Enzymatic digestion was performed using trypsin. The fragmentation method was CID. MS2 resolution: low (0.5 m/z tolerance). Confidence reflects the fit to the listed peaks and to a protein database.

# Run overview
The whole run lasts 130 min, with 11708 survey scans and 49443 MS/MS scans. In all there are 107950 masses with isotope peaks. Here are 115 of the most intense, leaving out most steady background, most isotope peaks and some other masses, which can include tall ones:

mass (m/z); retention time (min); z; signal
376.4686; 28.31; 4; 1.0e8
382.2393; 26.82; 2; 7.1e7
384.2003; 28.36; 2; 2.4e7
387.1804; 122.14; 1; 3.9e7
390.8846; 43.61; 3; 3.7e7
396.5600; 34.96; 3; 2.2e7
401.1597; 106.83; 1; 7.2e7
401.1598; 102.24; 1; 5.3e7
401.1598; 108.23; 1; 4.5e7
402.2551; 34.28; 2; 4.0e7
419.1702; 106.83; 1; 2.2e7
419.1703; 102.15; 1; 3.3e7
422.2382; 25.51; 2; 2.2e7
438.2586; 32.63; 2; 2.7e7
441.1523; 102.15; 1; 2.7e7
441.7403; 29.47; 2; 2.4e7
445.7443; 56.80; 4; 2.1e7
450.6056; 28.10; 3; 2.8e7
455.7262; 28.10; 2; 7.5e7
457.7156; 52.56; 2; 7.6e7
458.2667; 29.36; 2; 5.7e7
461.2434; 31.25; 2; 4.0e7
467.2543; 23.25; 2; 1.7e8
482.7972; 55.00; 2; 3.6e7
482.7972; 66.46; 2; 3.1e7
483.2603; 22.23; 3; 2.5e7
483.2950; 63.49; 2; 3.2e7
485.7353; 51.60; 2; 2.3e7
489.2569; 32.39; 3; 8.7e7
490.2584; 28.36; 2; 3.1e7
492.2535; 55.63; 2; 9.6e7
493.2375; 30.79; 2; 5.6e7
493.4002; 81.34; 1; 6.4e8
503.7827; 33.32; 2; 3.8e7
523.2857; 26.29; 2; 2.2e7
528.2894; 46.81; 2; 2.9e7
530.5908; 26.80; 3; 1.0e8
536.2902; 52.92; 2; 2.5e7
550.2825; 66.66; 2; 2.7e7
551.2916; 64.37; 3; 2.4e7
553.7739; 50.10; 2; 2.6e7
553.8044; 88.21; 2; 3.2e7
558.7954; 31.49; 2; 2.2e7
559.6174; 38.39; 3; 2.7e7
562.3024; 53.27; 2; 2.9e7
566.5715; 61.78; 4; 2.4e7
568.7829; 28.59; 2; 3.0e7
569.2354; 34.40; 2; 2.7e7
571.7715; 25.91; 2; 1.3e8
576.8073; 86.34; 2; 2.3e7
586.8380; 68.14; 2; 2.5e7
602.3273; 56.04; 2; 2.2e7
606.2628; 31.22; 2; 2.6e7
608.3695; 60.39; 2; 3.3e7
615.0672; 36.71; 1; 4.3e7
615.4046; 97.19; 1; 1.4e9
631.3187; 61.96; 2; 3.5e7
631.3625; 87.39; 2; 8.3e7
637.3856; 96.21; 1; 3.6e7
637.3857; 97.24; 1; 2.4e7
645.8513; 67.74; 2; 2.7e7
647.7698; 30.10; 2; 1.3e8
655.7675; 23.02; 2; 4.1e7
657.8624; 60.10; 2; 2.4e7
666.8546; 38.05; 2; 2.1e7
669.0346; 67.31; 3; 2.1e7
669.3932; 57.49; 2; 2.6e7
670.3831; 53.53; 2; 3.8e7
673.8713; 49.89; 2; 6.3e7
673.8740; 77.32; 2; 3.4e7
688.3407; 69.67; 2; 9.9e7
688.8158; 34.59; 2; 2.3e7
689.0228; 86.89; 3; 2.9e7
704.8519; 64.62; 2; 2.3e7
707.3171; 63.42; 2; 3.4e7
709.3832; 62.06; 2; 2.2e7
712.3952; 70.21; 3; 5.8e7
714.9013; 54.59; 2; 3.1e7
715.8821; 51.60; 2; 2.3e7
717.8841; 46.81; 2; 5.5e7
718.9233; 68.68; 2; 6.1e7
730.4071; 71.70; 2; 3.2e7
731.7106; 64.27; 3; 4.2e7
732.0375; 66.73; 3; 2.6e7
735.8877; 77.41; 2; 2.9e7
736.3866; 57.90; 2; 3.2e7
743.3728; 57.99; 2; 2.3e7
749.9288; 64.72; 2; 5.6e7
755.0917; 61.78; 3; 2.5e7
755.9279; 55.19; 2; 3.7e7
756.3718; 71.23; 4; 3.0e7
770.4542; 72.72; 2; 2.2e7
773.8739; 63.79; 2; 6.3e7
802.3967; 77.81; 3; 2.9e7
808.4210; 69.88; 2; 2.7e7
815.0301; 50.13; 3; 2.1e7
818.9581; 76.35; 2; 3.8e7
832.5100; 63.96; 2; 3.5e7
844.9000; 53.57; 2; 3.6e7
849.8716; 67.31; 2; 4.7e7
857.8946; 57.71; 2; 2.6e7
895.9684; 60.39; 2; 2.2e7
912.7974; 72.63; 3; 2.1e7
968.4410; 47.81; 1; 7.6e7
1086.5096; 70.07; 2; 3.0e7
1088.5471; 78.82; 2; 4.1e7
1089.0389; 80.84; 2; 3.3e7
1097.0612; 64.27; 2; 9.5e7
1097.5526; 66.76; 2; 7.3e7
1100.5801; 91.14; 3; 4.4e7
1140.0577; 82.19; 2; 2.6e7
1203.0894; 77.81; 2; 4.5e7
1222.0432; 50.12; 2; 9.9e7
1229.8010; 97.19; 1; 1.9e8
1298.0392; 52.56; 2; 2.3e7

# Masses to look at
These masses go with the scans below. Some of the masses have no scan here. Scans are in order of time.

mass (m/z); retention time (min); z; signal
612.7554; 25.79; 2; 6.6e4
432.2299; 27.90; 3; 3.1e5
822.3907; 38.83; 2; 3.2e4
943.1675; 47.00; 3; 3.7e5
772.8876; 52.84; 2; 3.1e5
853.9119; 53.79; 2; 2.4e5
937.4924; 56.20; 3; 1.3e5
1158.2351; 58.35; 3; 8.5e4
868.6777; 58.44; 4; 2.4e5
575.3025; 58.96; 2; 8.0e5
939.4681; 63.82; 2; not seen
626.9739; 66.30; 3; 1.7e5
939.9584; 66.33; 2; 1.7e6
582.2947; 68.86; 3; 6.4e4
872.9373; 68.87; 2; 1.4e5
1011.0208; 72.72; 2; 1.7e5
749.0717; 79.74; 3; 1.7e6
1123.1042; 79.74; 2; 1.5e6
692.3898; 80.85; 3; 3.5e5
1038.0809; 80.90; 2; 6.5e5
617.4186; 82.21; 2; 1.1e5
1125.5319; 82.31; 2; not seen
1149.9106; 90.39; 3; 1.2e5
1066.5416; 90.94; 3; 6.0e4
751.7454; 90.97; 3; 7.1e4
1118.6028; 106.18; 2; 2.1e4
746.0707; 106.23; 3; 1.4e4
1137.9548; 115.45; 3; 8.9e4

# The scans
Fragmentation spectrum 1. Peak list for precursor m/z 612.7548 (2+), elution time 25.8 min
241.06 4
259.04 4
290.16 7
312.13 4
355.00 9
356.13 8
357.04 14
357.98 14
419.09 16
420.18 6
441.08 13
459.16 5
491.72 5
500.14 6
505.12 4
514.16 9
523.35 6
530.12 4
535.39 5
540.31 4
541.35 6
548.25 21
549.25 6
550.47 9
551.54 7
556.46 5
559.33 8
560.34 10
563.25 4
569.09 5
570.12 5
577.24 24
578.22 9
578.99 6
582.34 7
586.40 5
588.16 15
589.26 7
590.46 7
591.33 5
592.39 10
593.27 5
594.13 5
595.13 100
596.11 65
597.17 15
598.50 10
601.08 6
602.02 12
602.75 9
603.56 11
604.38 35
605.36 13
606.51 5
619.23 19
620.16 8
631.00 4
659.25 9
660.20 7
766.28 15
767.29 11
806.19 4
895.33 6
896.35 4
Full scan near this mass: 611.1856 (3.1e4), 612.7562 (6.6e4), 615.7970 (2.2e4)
Candidates:
1. EAEEFAEEDR | confident
Labelled peaks: 290.16 -> y2; 312.13 -> b3-18; 419.09 -> y3; 420.18 -> y3 iso1; 441.08 -> b4-18; 459.16 -> b4; 530.12 -> y4-18; 548.25 -> y4; 549.25 -> y4 iso1; 588.16 -> b5-18; 589.26 -> b5-18 iso1; 603.56 -> p-18^2; 619.23 -> y5; 620.16 -> y5 iso1; 659.25 -> b6-18; 766.28 -> y6; 806.19 -> b7; 895.33 -> y7; 896.35 -> y7 iso1

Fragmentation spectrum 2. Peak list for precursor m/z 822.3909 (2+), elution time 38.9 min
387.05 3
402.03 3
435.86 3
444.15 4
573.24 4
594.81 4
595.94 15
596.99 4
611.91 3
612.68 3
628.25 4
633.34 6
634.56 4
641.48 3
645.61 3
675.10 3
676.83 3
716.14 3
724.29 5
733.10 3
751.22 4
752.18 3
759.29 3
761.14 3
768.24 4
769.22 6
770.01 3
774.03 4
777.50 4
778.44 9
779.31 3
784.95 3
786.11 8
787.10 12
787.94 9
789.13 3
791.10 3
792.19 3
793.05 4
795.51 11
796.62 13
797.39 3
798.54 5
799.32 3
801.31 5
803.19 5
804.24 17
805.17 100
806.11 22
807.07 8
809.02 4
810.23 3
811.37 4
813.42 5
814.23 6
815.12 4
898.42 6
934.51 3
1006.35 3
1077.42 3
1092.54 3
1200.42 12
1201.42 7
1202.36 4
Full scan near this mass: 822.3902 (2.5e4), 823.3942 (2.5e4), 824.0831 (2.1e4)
Candidates: not identified

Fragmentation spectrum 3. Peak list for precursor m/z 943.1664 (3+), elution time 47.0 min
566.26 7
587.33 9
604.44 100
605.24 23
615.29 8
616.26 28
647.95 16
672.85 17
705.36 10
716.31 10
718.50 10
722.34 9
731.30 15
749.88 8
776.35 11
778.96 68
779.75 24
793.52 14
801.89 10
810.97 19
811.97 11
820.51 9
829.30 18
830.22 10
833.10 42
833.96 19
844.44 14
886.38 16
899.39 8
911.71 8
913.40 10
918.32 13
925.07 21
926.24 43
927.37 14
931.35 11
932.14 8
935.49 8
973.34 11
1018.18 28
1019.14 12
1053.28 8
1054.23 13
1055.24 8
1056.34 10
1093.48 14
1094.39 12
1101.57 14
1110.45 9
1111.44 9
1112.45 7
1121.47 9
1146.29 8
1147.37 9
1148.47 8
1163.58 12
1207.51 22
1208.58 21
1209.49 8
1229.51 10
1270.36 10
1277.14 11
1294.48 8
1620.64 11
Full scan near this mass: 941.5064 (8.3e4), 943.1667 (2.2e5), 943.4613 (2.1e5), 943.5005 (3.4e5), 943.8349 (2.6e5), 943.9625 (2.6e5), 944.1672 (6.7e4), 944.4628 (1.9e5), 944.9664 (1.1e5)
Candidates:
1. QVKPVAVAPDGTPASDSPPSPIEAQIQK | probable
Labelled peaks: 587.33 -> y5; 604.44 -> y11^2; 647.95 -> y12^2; 705.36 -> y13^2 or b7-17; 716.31 -> y6; 722.34 -> b7; 776.35 -> b8-17; 793.52 -> b8; 801.89 -> b17-18^2; 810.97 -> b17^2; 829.30 -> y7; 830.22 -> y7 iso1; 833.10 -> y16^2; 911.71 -> y18^2; 926.24 -> y8; 927.37 -> y8 iso1; 1018.18 -> y20^2; 1053.28 -> y21^2; 1056.34 -> b22^2; 1093.48 -> y10-17; 1094.39 -> y10-17 iso1; 1110.45 -> y10; 1121.47 -> b23^2; 1146.29 -> b12-17; 1163.58 -> b12; 1207.51 -> y11; 1277.14 -> b26^2; 1294.48 -> y12; 1620.64 -> b17

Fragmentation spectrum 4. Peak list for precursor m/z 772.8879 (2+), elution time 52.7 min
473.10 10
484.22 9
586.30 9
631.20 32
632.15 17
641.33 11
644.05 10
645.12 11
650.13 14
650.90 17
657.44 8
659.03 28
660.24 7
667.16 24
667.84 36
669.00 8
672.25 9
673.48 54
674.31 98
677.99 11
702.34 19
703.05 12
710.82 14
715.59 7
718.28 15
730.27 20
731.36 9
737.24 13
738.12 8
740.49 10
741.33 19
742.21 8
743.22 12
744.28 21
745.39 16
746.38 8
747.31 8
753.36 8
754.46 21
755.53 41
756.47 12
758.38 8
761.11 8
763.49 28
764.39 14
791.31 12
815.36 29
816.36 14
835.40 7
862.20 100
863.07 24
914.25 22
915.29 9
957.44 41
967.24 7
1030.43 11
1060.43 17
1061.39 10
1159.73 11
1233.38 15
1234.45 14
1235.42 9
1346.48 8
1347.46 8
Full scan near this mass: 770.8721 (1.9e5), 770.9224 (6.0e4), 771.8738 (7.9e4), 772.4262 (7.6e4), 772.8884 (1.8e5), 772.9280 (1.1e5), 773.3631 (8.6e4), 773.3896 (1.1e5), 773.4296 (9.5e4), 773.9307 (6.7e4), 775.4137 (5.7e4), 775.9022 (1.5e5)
Candidates:
1. VVIGM(+15.99)DVAASEFYK | confident
Labelled peaks: 586.30 -> y4; 631.20 -> b6; 632.15 -> b6 iso1; 674.31 -> y12^2; 730.27 -> b7; 731.36 -> b7 iso1; 744.28 -> y6; 815.36 -> y7; 816.36 -> y7 iso1; 914.25 -> y8; 915.29 -> y8 iso1; 1233.38 -> y11; 1234.45 -> y11 iso1; 1346.48 -> y12; 1347.46 -> y12 iso1

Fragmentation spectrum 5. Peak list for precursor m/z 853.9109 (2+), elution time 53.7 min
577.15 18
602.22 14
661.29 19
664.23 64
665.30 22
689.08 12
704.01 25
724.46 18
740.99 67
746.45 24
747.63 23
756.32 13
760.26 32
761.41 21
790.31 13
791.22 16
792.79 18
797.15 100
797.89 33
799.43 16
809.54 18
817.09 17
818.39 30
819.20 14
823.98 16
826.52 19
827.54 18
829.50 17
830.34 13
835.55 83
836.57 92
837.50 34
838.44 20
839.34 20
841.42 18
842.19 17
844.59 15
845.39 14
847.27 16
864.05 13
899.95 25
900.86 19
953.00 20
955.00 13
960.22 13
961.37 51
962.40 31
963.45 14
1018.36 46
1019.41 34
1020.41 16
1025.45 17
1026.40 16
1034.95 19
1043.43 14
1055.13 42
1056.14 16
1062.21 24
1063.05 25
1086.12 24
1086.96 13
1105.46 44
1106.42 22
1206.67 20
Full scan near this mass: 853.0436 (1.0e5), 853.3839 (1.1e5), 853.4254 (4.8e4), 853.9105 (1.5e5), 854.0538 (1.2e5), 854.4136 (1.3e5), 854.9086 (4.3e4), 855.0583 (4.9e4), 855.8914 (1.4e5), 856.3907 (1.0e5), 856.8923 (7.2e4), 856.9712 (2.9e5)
Candidates:
1. LIMDESGPSISDSLDK | confident
Labelled peaks: 577.15 -> y5; 602.22 -> b5; 661.29 -> a6; 664.23 -> y6; 665.30 -> y6 iso1; 740.99 -> y14^2; 797.15 -> y15^2; 961.37 -> y9; 962.40 -> y9 iso1; 1018.36 -> y10; 1019.41 -> y10 iso1; 1025.45 -> b10-18; 1043.43 -> b10; 1105.46 -> y11; 1106.42 -> y11 iso1

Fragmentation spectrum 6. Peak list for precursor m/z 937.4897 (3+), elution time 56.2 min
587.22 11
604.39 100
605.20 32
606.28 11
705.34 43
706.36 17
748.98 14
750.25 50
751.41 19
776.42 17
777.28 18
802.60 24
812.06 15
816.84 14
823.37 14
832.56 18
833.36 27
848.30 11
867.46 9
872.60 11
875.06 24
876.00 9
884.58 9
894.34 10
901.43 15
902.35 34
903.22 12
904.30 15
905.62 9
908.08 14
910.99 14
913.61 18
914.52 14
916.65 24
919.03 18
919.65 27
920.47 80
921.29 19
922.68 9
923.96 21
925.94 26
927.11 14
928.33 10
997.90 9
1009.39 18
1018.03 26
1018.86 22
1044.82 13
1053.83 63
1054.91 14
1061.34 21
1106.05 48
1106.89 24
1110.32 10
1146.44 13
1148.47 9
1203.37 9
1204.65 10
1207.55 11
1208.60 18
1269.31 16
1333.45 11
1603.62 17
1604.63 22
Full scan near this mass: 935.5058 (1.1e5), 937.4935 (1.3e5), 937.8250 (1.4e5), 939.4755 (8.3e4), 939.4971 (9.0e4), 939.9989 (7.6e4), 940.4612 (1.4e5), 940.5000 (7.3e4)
Against scan 3, this peptide measures about 17.03 Da lighter. Shared peaks include that scan's y5, y11, y11^2, y16^2 and y20^2. Moved by the same mass, divided by the ion's charge: scan 3's b7 to 705.34, b8 to 776.42, b12 to 1146.44, b17 to 1603.62, b17^2 to 802.60.
Candidates:
1. (-17.03)-QVKPVAVAPDGTPASDSPPSPIEAQIQK | probable
Labelled peaks: 587.22 -> y5; 604.39 -> y11^2; 705.34 -> b7; 706.36 -> b7 iso1; 748.98 -> y14^2; 750.25 -> b16-18^2 or b16-17^2; 776.42 -> b8; 802.60 -> b17^2; 833.36 -> y16^2; 1018.03 -> y20^2; 1053.83 -> y21^2; 1146.44 -> b12; 1148.47 -> b24^2; 1207.55 -> y11; 1603.62 -> b17; 1604.63 -> b17 iso1

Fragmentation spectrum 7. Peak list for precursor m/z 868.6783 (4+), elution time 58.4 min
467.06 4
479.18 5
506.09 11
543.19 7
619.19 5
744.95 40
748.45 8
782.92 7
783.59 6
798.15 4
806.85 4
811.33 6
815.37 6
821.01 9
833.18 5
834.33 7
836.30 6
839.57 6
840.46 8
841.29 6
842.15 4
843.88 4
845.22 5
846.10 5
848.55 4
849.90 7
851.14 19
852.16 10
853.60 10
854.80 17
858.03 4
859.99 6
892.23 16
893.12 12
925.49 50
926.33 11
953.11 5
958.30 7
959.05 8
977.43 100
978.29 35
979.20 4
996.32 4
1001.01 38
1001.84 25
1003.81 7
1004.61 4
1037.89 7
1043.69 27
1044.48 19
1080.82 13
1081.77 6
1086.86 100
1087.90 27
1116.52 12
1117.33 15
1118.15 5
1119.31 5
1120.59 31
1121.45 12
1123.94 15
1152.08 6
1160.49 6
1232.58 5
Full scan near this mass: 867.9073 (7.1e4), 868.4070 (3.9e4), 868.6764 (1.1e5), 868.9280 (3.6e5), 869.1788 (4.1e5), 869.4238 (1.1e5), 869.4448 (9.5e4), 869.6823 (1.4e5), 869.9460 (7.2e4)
Candidates:
1. ITEQAGVVLTLDPKPIEGDWNGAGC(+57.02)HTNYSTK | confident
Labelled peaks: 543.19 -> b5; 744.95 -> y20^3; 821.01 -> y22^3; 854.80 -> y23^3; 892.23 -> y24^3; 925.49 -> y25^3; 977.43 -> y27^3; 1001.01 -> y28^3; 1043.69 -> y29^3; 1086.86 -> y30^3; 1116.52 -> y20^2; 1120.59 -> y31^3

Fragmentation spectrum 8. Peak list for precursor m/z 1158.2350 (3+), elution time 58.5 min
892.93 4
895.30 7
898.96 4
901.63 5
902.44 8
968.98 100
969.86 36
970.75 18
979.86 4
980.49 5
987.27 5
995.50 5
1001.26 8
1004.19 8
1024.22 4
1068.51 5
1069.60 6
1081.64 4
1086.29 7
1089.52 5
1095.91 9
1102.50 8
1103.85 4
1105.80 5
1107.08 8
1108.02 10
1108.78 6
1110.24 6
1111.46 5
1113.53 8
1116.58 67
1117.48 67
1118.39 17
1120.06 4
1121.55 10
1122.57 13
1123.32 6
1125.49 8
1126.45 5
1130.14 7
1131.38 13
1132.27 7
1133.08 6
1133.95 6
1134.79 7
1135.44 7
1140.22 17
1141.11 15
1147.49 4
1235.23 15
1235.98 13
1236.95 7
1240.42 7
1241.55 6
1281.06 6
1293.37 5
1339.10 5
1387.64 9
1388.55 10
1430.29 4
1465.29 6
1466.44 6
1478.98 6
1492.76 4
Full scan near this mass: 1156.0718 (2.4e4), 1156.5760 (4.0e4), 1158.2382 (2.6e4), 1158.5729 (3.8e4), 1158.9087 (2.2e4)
Candidates: unknown

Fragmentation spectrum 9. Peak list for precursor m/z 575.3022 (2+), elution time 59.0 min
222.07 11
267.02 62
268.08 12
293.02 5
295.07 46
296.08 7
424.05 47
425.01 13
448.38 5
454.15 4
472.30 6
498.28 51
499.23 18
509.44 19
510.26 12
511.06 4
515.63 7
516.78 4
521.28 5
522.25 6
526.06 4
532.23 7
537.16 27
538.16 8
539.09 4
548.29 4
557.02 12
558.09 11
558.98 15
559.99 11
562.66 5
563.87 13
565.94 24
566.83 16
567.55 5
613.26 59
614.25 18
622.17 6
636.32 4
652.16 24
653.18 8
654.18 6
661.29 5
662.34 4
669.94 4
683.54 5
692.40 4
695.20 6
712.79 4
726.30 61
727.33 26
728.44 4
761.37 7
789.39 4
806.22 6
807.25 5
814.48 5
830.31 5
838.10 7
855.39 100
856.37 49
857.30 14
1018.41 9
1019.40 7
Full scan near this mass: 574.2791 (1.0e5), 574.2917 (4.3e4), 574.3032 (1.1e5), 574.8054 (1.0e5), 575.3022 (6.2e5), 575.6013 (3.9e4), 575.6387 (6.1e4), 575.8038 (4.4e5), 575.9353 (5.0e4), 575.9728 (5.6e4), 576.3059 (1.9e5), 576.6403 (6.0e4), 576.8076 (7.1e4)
Candidates:
1. MYEIDPLLR | confident
Labelled peaks: 267.02 -> a2; 295.07 -> b2; 424.05 -> b3; 425.01 -> b3 iso1; 498.28 -> y4; 499.23 -> y4 iso1; 537.16 -> b4; 538.16 -> b4 iso1; 613.26 -> y5; 614.25 -> y5 iso1; 652.16 -> b5; 653.18 -> b5 iso1; 726.30 -> y6; 727.33 -> y6 iso1; 855.39 -> y7; 856.37 -> y7 iso1; 1018.41 -> y8; 1019.40 -> y8 iso1

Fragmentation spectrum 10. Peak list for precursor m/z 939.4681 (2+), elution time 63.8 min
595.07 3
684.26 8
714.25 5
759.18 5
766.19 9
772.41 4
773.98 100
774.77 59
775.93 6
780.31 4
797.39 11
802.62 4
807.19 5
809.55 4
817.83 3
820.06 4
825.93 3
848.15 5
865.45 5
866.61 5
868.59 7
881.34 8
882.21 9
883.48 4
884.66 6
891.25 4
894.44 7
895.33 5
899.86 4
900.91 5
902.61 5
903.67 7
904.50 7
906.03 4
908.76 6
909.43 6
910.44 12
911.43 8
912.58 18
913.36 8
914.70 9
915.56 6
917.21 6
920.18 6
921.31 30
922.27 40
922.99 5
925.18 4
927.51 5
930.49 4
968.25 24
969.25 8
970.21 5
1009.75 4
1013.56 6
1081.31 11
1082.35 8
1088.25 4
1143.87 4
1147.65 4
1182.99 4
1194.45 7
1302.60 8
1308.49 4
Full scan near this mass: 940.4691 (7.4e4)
Candidates:
1. INDEVLLLSDGNGDFTR | probable
Labelled peaks: 595.07 -> y5; 684.26 -> b6; 766.19 -> y7; 780.31 -> b7-17; 797.39 -> b7; 881.34 -> y8; 910.44 -> b8; 911.43 -> b8 iso1; 968.25 -> y9; 969.25 -> y9 iso1; 1081.31 -> y10; 1082.35 -> y10 iso1; 1194.45 -> y11

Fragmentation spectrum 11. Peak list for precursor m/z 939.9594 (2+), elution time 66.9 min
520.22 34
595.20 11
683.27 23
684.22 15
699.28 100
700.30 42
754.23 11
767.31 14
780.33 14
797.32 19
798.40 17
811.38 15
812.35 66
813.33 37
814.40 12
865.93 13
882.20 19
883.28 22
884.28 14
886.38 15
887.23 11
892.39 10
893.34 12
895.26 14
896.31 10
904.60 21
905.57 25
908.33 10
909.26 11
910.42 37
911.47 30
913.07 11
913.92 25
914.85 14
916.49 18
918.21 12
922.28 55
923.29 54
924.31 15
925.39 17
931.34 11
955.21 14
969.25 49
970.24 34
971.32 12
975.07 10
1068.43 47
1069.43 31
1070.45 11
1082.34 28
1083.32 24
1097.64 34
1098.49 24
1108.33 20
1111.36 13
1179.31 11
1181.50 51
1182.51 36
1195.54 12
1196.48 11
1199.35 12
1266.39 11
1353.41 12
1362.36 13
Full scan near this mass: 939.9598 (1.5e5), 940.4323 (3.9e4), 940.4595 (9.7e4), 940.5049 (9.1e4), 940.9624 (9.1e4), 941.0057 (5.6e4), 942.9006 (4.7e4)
Compared with scan 10, the neutral mass is about 0.98 Da heavier. The peaks in common include scan 10's b7, b8 and y5.
Candidates:
1. INDEVLLLSDGN(+0.98)GDFTR | probable
Labelled peaks: 595.20 -> y5; 767.31 -> y7; 780.33 -> b7-17; 797.32 -> b7; 882.20 -> y8; 883.28 -> y16^2; 892.39 -> b8-18; 893.34 -> b8-17; 910.42 -> b8; 969.25 -> y9; 970.24 -> y9 iso1; 1082.34 -> y10; 1083.32 -> y10 iso1; 1195.54 -> y11; 1196.48 -> y11 iso1

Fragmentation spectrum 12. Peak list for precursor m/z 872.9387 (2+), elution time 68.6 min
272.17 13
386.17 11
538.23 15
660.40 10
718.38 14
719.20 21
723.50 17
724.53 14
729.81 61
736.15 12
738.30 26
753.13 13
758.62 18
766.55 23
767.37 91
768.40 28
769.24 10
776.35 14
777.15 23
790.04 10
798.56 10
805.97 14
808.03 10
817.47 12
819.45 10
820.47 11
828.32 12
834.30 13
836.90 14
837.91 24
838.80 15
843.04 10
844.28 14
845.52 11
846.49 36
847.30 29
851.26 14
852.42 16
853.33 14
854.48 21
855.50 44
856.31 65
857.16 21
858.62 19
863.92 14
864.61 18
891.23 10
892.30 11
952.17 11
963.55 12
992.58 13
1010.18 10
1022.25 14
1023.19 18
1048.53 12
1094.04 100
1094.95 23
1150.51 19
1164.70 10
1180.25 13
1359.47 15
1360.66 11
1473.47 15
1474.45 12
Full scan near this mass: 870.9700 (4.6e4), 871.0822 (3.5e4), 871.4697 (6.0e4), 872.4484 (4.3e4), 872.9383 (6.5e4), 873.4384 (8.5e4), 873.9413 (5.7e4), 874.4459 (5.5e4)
Candidates:
1. VLPALASAMDDFQNPR | confident
Labelled peaks: 272.17 -> y2; 386.17 -> y3; 718.38 -> y13^2; 723.50 -> b8; 776.35 -> y6; 854.48 -> b9; 863.92 -> p-18^2; 891.23 -> y7; 1022.25 -> y8; 1359.47 -> b13; 1360.66 -> b13 iso1

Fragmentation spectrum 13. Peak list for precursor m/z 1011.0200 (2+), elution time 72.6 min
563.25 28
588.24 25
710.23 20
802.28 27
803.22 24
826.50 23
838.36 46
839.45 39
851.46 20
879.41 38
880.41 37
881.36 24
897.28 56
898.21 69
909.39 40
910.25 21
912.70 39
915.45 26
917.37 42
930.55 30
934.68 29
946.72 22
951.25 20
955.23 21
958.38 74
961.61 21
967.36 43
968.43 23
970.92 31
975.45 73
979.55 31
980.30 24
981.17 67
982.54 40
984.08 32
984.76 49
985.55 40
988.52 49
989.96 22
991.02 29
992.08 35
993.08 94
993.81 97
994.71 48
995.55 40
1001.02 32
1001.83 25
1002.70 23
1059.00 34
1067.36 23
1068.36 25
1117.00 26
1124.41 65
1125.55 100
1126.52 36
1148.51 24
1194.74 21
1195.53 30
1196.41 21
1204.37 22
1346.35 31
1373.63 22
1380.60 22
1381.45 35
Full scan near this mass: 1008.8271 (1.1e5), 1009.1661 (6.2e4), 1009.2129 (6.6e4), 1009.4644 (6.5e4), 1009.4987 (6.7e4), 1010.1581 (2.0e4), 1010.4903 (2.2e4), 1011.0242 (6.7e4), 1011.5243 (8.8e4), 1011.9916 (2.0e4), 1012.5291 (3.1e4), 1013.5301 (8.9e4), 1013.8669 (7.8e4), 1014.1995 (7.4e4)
Candidates:
1. IIDWINAAGGTAGAFDVTTK | probable
Labelled peaks: 563.25 -> y5; 710.23 -> y6; 826.50 -> b7; 838.36 -> y8; 879.41 -> b8-18; 897.28 -> b8; 909.39 -> y9; 910.25 -> y9 iso1; 1067.36 -> y11; 1124.41 -> y12; 1195.53 -> y13; 1196.41 -> y13 iso1; 1380.60 -> y15

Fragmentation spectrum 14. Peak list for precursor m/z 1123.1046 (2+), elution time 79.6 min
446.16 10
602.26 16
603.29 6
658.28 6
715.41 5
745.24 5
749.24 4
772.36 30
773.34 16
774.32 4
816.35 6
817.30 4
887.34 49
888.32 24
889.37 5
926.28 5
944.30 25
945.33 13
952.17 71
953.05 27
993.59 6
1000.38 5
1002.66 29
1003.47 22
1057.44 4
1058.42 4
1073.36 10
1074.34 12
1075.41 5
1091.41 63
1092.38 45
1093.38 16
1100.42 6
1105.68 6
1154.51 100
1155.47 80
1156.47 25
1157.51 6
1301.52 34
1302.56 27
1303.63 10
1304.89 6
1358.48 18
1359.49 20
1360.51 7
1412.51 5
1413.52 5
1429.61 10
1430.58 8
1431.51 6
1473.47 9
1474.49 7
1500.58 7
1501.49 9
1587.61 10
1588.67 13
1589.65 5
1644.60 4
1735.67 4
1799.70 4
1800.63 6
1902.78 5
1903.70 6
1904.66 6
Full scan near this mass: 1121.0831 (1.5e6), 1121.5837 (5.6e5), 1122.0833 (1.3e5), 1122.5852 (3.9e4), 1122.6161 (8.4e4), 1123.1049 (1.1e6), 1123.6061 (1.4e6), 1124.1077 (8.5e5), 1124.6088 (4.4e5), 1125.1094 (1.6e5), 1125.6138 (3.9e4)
Candidates:
1. AAVTPAFSAQFPGLN(+0.98)GLGVSLAR | confident
Labelled peaks: 446.16 -> y4; 602.26 -> y6; 603.29 -> y6 iso1; 658.28 -> b7; 745.24 -> b8; 772.36 -> y8; 773.34 -> y8 iso1; 816.35 -> b9; 887.34 -> y9; 888.32 -> y9 iso1; 926.28 -> b10-18; 944.30 -> b10; 945.33 -> b10 iso1; 952.17 -> y19^2; 1000.38 -> y10; 1002.66 -> y20^2; 1057.44 -> y11; 1073.36 -> b11-18; 1074.34 -> b11-17; 1075.41 -> b11-17 iso1; 1091.41 -> b11; 1092.38 -> b11 iso1; 1154.51 -> y12; 1155.47 -> y12 iso1; 1301.52 -> y13; 1302.56 -> y13 iso1; 1358.48 -> b14; 1412.51 -> y14-17; 1413.52 -> y14-17 iso1; 1429.61 -> y14; 1430.58 -> y14 iso1; 1473.47 -> b15; 1474.49 -> b15 iso1; 1500.58 -> y15; 1587.61 -> y16; 1799.70 -> b19; 1902.78 -> y19; 1903.70 -> y19 iso1

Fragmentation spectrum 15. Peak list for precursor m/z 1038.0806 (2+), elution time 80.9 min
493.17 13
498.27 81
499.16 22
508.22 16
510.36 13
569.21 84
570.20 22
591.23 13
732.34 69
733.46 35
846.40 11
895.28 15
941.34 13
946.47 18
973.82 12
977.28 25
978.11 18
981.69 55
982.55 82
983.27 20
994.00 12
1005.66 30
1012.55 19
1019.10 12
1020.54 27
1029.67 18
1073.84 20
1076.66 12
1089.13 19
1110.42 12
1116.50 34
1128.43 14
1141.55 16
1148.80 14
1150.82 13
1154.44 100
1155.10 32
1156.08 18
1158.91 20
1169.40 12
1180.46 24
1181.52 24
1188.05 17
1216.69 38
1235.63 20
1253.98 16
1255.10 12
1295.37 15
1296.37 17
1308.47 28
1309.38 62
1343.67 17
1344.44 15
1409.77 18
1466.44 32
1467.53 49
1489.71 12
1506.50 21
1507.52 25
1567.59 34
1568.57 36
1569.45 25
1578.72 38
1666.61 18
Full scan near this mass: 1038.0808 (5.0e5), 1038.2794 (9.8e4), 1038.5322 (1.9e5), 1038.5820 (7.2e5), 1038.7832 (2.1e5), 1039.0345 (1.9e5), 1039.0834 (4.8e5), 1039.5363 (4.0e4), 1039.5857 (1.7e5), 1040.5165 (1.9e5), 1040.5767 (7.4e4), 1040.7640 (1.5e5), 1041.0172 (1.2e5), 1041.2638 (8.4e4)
Candidates:
1. VPIVVTGNDFSTLYAPLIR | confident
Labelled peaks: 498.27 -> y4; 499.16 -> y4 iso1; 508.22 -> b5; 569.21 -> y5; 570.20 -> y5 iso1; 591.23 -> b6-18; 732.34 -> y6; 733.46 -> y6 iso1; 895.28 -> b9; 946.47 -> y8; 1180.46 -> y10; 1295.37 -> y11; 1343.67 -> b13; 1409.77 -> y12; 1466.44 -> y13; 1489.71 -> b14-17; 1506.50 -> b14; 1567.59 -> y14; 1568.57 -> y14 iso1; 1666.61 -> y15

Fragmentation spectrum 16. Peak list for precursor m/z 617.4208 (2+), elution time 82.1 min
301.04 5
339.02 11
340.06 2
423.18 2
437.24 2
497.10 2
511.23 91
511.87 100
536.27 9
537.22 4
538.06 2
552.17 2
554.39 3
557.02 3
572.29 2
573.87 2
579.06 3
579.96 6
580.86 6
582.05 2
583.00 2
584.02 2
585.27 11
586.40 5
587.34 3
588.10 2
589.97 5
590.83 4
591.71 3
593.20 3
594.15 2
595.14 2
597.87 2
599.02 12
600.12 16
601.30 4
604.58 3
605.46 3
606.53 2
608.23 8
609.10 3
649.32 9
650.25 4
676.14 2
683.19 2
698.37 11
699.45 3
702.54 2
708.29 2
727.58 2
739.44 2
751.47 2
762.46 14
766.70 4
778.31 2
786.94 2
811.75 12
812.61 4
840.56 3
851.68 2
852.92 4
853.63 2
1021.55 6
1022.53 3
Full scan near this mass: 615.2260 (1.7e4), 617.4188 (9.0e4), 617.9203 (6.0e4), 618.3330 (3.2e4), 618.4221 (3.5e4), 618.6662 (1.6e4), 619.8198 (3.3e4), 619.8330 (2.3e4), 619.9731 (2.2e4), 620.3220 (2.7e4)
Candidates:
1. VLPLIIPILSR | likely
Labelled peaks: 423.18 -> b4; 511.23 -> y9^2; 536.27 -> b5; 585.27 -> y5; 586.40 -> y5 iso1; 608.23 -> p-18^2; 649.32 -> b6; 650.25 -> b6 iso1; 698.37 -> y6; 699.45 -> y6 iso1; 1021.55 -> y9; 1022.53 -> y9 iso1

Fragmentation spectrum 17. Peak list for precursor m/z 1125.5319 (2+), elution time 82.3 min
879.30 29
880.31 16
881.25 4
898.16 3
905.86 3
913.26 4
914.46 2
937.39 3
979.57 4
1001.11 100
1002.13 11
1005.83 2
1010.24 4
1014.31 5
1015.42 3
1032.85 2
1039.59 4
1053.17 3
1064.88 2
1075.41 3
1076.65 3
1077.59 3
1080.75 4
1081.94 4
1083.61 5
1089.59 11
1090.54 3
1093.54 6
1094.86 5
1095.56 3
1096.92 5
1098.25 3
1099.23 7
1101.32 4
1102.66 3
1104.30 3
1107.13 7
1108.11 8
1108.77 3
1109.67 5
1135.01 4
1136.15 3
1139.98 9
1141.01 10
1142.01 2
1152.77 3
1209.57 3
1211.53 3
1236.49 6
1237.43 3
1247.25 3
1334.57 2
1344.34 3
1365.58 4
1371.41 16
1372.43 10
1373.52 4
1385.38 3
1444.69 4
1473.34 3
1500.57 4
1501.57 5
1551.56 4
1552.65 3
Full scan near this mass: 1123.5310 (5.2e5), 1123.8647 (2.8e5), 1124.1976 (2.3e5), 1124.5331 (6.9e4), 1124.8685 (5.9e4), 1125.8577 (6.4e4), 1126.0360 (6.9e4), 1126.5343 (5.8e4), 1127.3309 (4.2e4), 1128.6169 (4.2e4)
Candidates:
1. YEYGWWEPFLPPGSPKPEA | probable
Labelled peaks: 879.30 -> y9; 880.31 -> y9 iso1; 1014.31 -> b7; 1015.42 -> b7 iso1; 1236.49 -> y12; 1237.43 -> y12 iso1; 1365.58 -> y13; 1371.41 -> b10; 1372.43 -> b10 iso1; 1551.56 -> y14; 1552.65 -> y14 iso1

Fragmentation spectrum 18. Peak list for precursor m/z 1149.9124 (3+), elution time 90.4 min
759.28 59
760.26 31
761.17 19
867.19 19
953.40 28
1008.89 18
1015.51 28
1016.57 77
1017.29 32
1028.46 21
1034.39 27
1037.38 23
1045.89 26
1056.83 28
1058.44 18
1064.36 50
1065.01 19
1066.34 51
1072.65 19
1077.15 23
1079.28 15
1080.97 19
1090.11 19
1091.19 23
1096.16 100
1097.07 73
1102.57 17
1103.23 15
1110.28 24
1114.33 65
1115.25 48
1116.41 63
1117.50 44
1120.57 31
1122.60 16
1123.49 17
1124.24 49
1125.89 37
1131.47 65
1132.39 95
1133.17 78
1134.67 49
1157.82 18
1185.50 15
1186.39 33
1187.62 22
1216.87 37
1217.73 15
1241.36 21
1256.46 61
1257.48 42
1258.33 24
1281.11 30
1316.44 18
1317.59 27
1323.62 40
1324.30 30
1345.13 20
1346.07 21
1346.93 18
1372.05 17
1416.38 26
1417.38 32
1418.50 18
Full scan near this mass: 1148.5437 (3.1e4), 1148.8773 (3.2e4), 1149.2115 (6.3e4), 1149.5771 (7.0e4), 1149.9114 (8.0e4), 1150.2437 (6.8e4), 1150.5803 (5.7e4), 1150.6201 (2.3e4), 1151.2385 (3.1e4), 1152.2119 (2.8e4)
Candidates: unknown

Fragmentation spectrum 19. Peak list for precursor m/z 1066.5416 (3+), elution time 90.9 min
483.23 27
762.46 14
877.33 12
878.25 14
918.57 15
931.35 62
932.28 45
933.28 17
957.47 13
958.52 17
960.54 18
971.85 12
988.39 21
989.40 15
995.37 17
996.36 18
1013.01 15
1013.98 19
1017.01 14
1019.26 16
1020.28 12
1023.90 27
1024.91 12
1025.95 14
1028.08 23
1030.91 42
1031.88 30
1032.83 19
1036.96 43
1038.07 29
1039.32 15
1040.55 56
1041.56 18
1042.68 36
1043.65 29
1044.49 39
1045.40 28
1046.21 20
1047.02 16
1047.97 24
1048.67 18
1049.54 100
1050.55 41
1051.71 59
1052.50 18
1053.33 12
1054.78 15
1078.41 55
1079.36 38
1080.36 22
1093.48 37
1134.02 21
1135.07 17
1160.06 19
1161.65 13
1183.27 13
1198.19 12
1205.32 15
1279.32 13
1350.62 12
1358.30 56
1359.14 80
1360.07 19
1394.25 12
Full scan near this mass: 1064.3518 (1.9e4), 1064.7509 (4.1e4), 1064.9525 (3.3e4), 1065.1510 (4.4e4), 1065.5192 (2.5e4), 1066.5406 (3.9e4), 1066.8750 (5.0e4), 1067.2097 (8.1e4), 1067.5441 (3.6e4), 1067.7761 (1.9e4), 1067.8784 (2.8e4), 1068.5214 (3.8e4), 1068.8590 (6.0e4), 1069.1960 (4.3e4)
Candidates:
1. AAVVAAPPAEPSEEEINPFSIFPSPLENFK | possible
Labelled peaks: 483.23 -> b6; 877.33 -> b10; 931.35 -> y8; 932.28 -> y8 iso1; 960.54 -> b19^2; 1051.71 -> b21-18^2; 1078.41 -> y9; 1079.36 -> y9 iso1; 1134.02 -> b22^2; 1358.30 -> y24^2

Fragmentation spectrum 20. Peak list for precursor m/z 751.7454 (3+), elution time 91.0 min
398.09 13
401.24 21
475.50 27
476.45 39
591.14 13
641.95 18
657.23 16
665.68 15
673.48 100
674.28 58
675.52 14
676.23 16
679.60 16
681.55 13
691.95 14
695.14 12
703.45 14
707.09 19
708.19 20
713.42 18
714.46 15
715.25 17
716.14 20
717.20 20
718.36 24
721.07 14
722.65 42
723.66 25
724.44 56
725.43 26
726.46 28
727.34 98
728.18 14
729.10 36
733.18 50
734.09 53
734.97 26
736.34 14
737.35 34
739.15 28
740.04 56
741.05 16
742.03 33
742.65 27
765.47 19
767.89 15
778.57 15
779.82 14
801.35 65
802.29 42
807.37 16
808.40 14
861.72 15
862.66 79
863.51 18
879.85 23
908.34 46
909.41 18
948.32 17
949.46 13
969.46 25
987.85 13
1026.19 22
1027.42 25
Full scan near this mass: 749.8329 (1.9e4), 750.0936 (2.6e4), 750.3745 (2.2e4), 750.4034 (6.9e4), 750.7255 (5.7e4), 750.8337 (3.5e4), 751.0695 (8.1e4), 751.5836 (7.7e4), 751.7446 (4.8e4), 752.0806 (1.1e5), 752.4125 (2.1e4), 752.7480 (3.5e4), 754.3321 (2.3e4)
Candidates:
1. QPVGVVGAVTPWNFPLAMITR | probable
Labelled peaks: 591.14 -> y5; 673.48 -> y11^2; 727.34 -> b14^2; 801.35 -> y7; 802.29 -> y7 iso1; 807.37 -> b9; 908.34 -> b10; 909.41 -> b10 iso1

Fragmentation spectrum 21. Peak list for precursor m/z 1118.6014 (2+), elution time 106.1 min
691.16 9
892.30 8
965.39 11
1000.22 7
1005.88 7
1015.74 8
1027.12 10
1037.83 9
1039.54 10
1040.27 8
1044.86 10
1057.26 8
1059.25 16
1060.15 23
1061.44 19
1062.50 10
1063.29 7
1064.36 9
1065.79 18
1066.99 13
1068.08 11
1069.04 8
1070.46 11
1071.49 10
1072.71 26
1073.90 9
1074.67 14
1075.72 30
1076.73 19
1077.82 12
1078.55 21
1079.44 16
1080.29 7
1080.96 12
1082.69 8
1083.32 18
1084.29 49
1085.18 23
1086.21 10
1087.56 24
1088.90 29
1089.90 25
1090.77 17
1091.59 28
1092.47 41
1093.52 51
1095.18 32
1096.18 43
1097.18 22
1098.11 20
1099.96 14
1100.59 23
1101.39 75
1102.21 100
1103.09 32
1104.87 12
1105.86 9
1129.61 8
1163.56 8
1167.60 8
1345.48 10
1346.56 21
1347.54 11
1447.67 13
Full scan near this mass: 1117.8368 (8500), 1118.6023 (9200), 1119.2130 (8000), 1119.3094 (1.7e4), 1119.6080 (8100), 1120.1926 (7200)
Candidates:
1. (-17.03)-QPVGVVGAVTPWNFPLAMITR | likely
Labelled peaks: no assignments

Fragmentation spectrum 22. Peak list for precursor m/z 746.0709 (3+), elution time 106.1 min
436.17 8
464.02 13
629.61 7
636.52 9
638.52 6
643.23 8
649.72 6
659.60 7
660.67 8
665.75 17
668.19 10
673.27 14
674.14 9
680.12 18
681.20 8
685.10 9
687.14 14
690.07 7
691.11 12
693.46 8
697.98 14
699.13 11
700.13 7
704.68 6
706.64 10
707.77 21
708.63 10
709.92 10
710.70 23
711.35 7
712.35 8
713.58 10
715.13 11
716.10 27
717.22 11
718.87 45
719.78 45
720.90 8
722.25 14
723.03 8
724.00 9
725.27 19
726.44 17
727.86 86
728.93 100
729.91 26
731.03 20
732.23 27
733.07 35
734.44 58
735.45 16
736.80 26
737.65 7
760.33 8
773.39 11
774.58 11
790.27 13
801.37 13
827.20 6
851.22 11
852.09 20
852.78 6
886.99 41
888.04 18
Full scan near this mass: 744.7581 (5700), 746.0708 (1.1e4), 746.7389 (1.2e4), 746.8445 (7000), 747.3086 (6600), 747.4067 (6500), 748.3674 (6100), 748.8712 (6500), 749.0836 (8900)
Candidates:
1. (-17.03)-QPVGVVGAVTPWNFPLAMITR | probable
Labelled peaks: 673.27 -> y11^2 or b8-18; 718.87 -> b14^2; 724.00 -> y12^2; 773.39 -> y13^2 or b9-17; 801.37 -> y7; 886.99 -> y16^2

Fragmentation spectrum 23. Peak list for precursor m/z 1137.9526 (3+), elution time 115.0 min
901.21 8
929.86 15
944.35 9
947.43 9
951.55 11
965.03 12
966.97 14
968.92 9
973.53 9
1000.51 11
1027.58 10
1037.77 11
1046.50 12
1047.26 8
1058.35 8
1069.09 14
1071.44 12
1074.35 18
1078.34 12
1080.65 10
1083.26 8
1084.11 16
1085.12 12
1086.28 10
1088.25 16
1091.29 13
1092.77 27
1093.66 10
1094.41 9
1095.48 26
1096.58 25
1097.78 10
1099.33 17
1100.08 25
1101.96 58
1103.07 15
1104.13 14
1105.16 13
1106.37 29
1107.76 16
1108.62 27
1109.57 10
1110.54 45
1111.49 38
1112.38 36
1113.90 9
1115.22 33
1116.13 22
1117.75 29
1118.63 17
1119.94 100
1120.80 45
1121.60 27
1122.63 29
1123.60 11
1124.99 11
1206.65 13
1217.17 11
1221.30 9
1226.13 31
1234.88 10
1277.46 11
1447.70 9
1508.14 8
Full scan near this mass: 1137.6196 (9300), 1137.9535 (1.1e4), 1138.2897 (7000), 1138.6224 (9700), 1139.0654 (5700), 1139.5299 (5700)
Candidates: unidentified

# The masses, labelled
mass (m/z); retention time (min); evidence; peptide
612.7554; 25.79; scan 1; EAEEFAEEDR
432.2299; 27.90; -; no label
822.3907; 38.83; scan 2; no label
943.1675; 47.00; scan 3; QVKPVAVAPDGTPASDSPPSPIEAQIQK
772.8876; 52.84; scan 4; VVIGM(+15.99)DVAASEFYK
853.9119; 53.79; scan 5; LIMDESGPSISDSLDK
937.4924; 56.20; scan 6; (-17.03)-QVKPVAVAPDGTPASDSPPSPIEAQIQK
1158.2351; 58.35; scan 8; no label
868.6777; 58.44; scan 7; ITEQAGVVLTLDPKPIEGDWNGAGC(+57.02)HTNYSTK
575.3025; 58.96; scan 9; MYEIDPLLR
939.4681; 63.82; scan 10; INDEVLLLSDGNGDFTR
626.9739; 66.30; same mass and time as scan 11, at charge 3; INDEVLLLSDGN(+0.98)GDFTR
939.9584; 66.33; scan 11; INDEVLLLSDGN(+0.98)GDFTR
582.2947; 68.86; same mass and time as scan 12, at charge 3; VLPALASAMDDFQNPR
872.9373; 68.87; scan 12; VLPALASAMDDFQNPR
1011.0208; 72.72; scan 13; IIDWINAAGGTAGAFDVTTK
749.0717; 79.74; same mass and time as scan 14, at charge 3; AAVTPAFSAQFPGLN(+0.98)GLGVSLAR
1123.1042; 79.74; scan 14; AAVTPAFSAQFPGLN(+0.98)GLGVSLAR
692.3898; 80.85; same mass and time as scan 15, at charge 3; VPIVVTGNDFSTLYAPLIR
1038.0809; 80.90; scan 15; VPIVVTGNDFSTLYAPLIR
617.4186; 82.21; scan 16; VLPLIIPILSR (uncertain)
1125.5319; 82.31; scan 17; YEYGWWEPFLPPGSPKPEA
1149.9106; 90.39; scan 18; no label
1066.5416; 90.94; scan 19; AAVVAAPPAEPSEEEINPFSIFPSPLENFK (uncertain)
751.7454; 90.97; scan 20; QPVGVVGAVTPWNFPLAMITR
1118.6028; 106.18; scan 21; (-17.03)-QPVGVVGAVTPWNFPLAMITR (uncertain)
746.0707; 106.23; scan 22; (-17.03)-QPVGVVGAVTPWNFPLAMITR
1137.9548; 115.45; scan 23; no label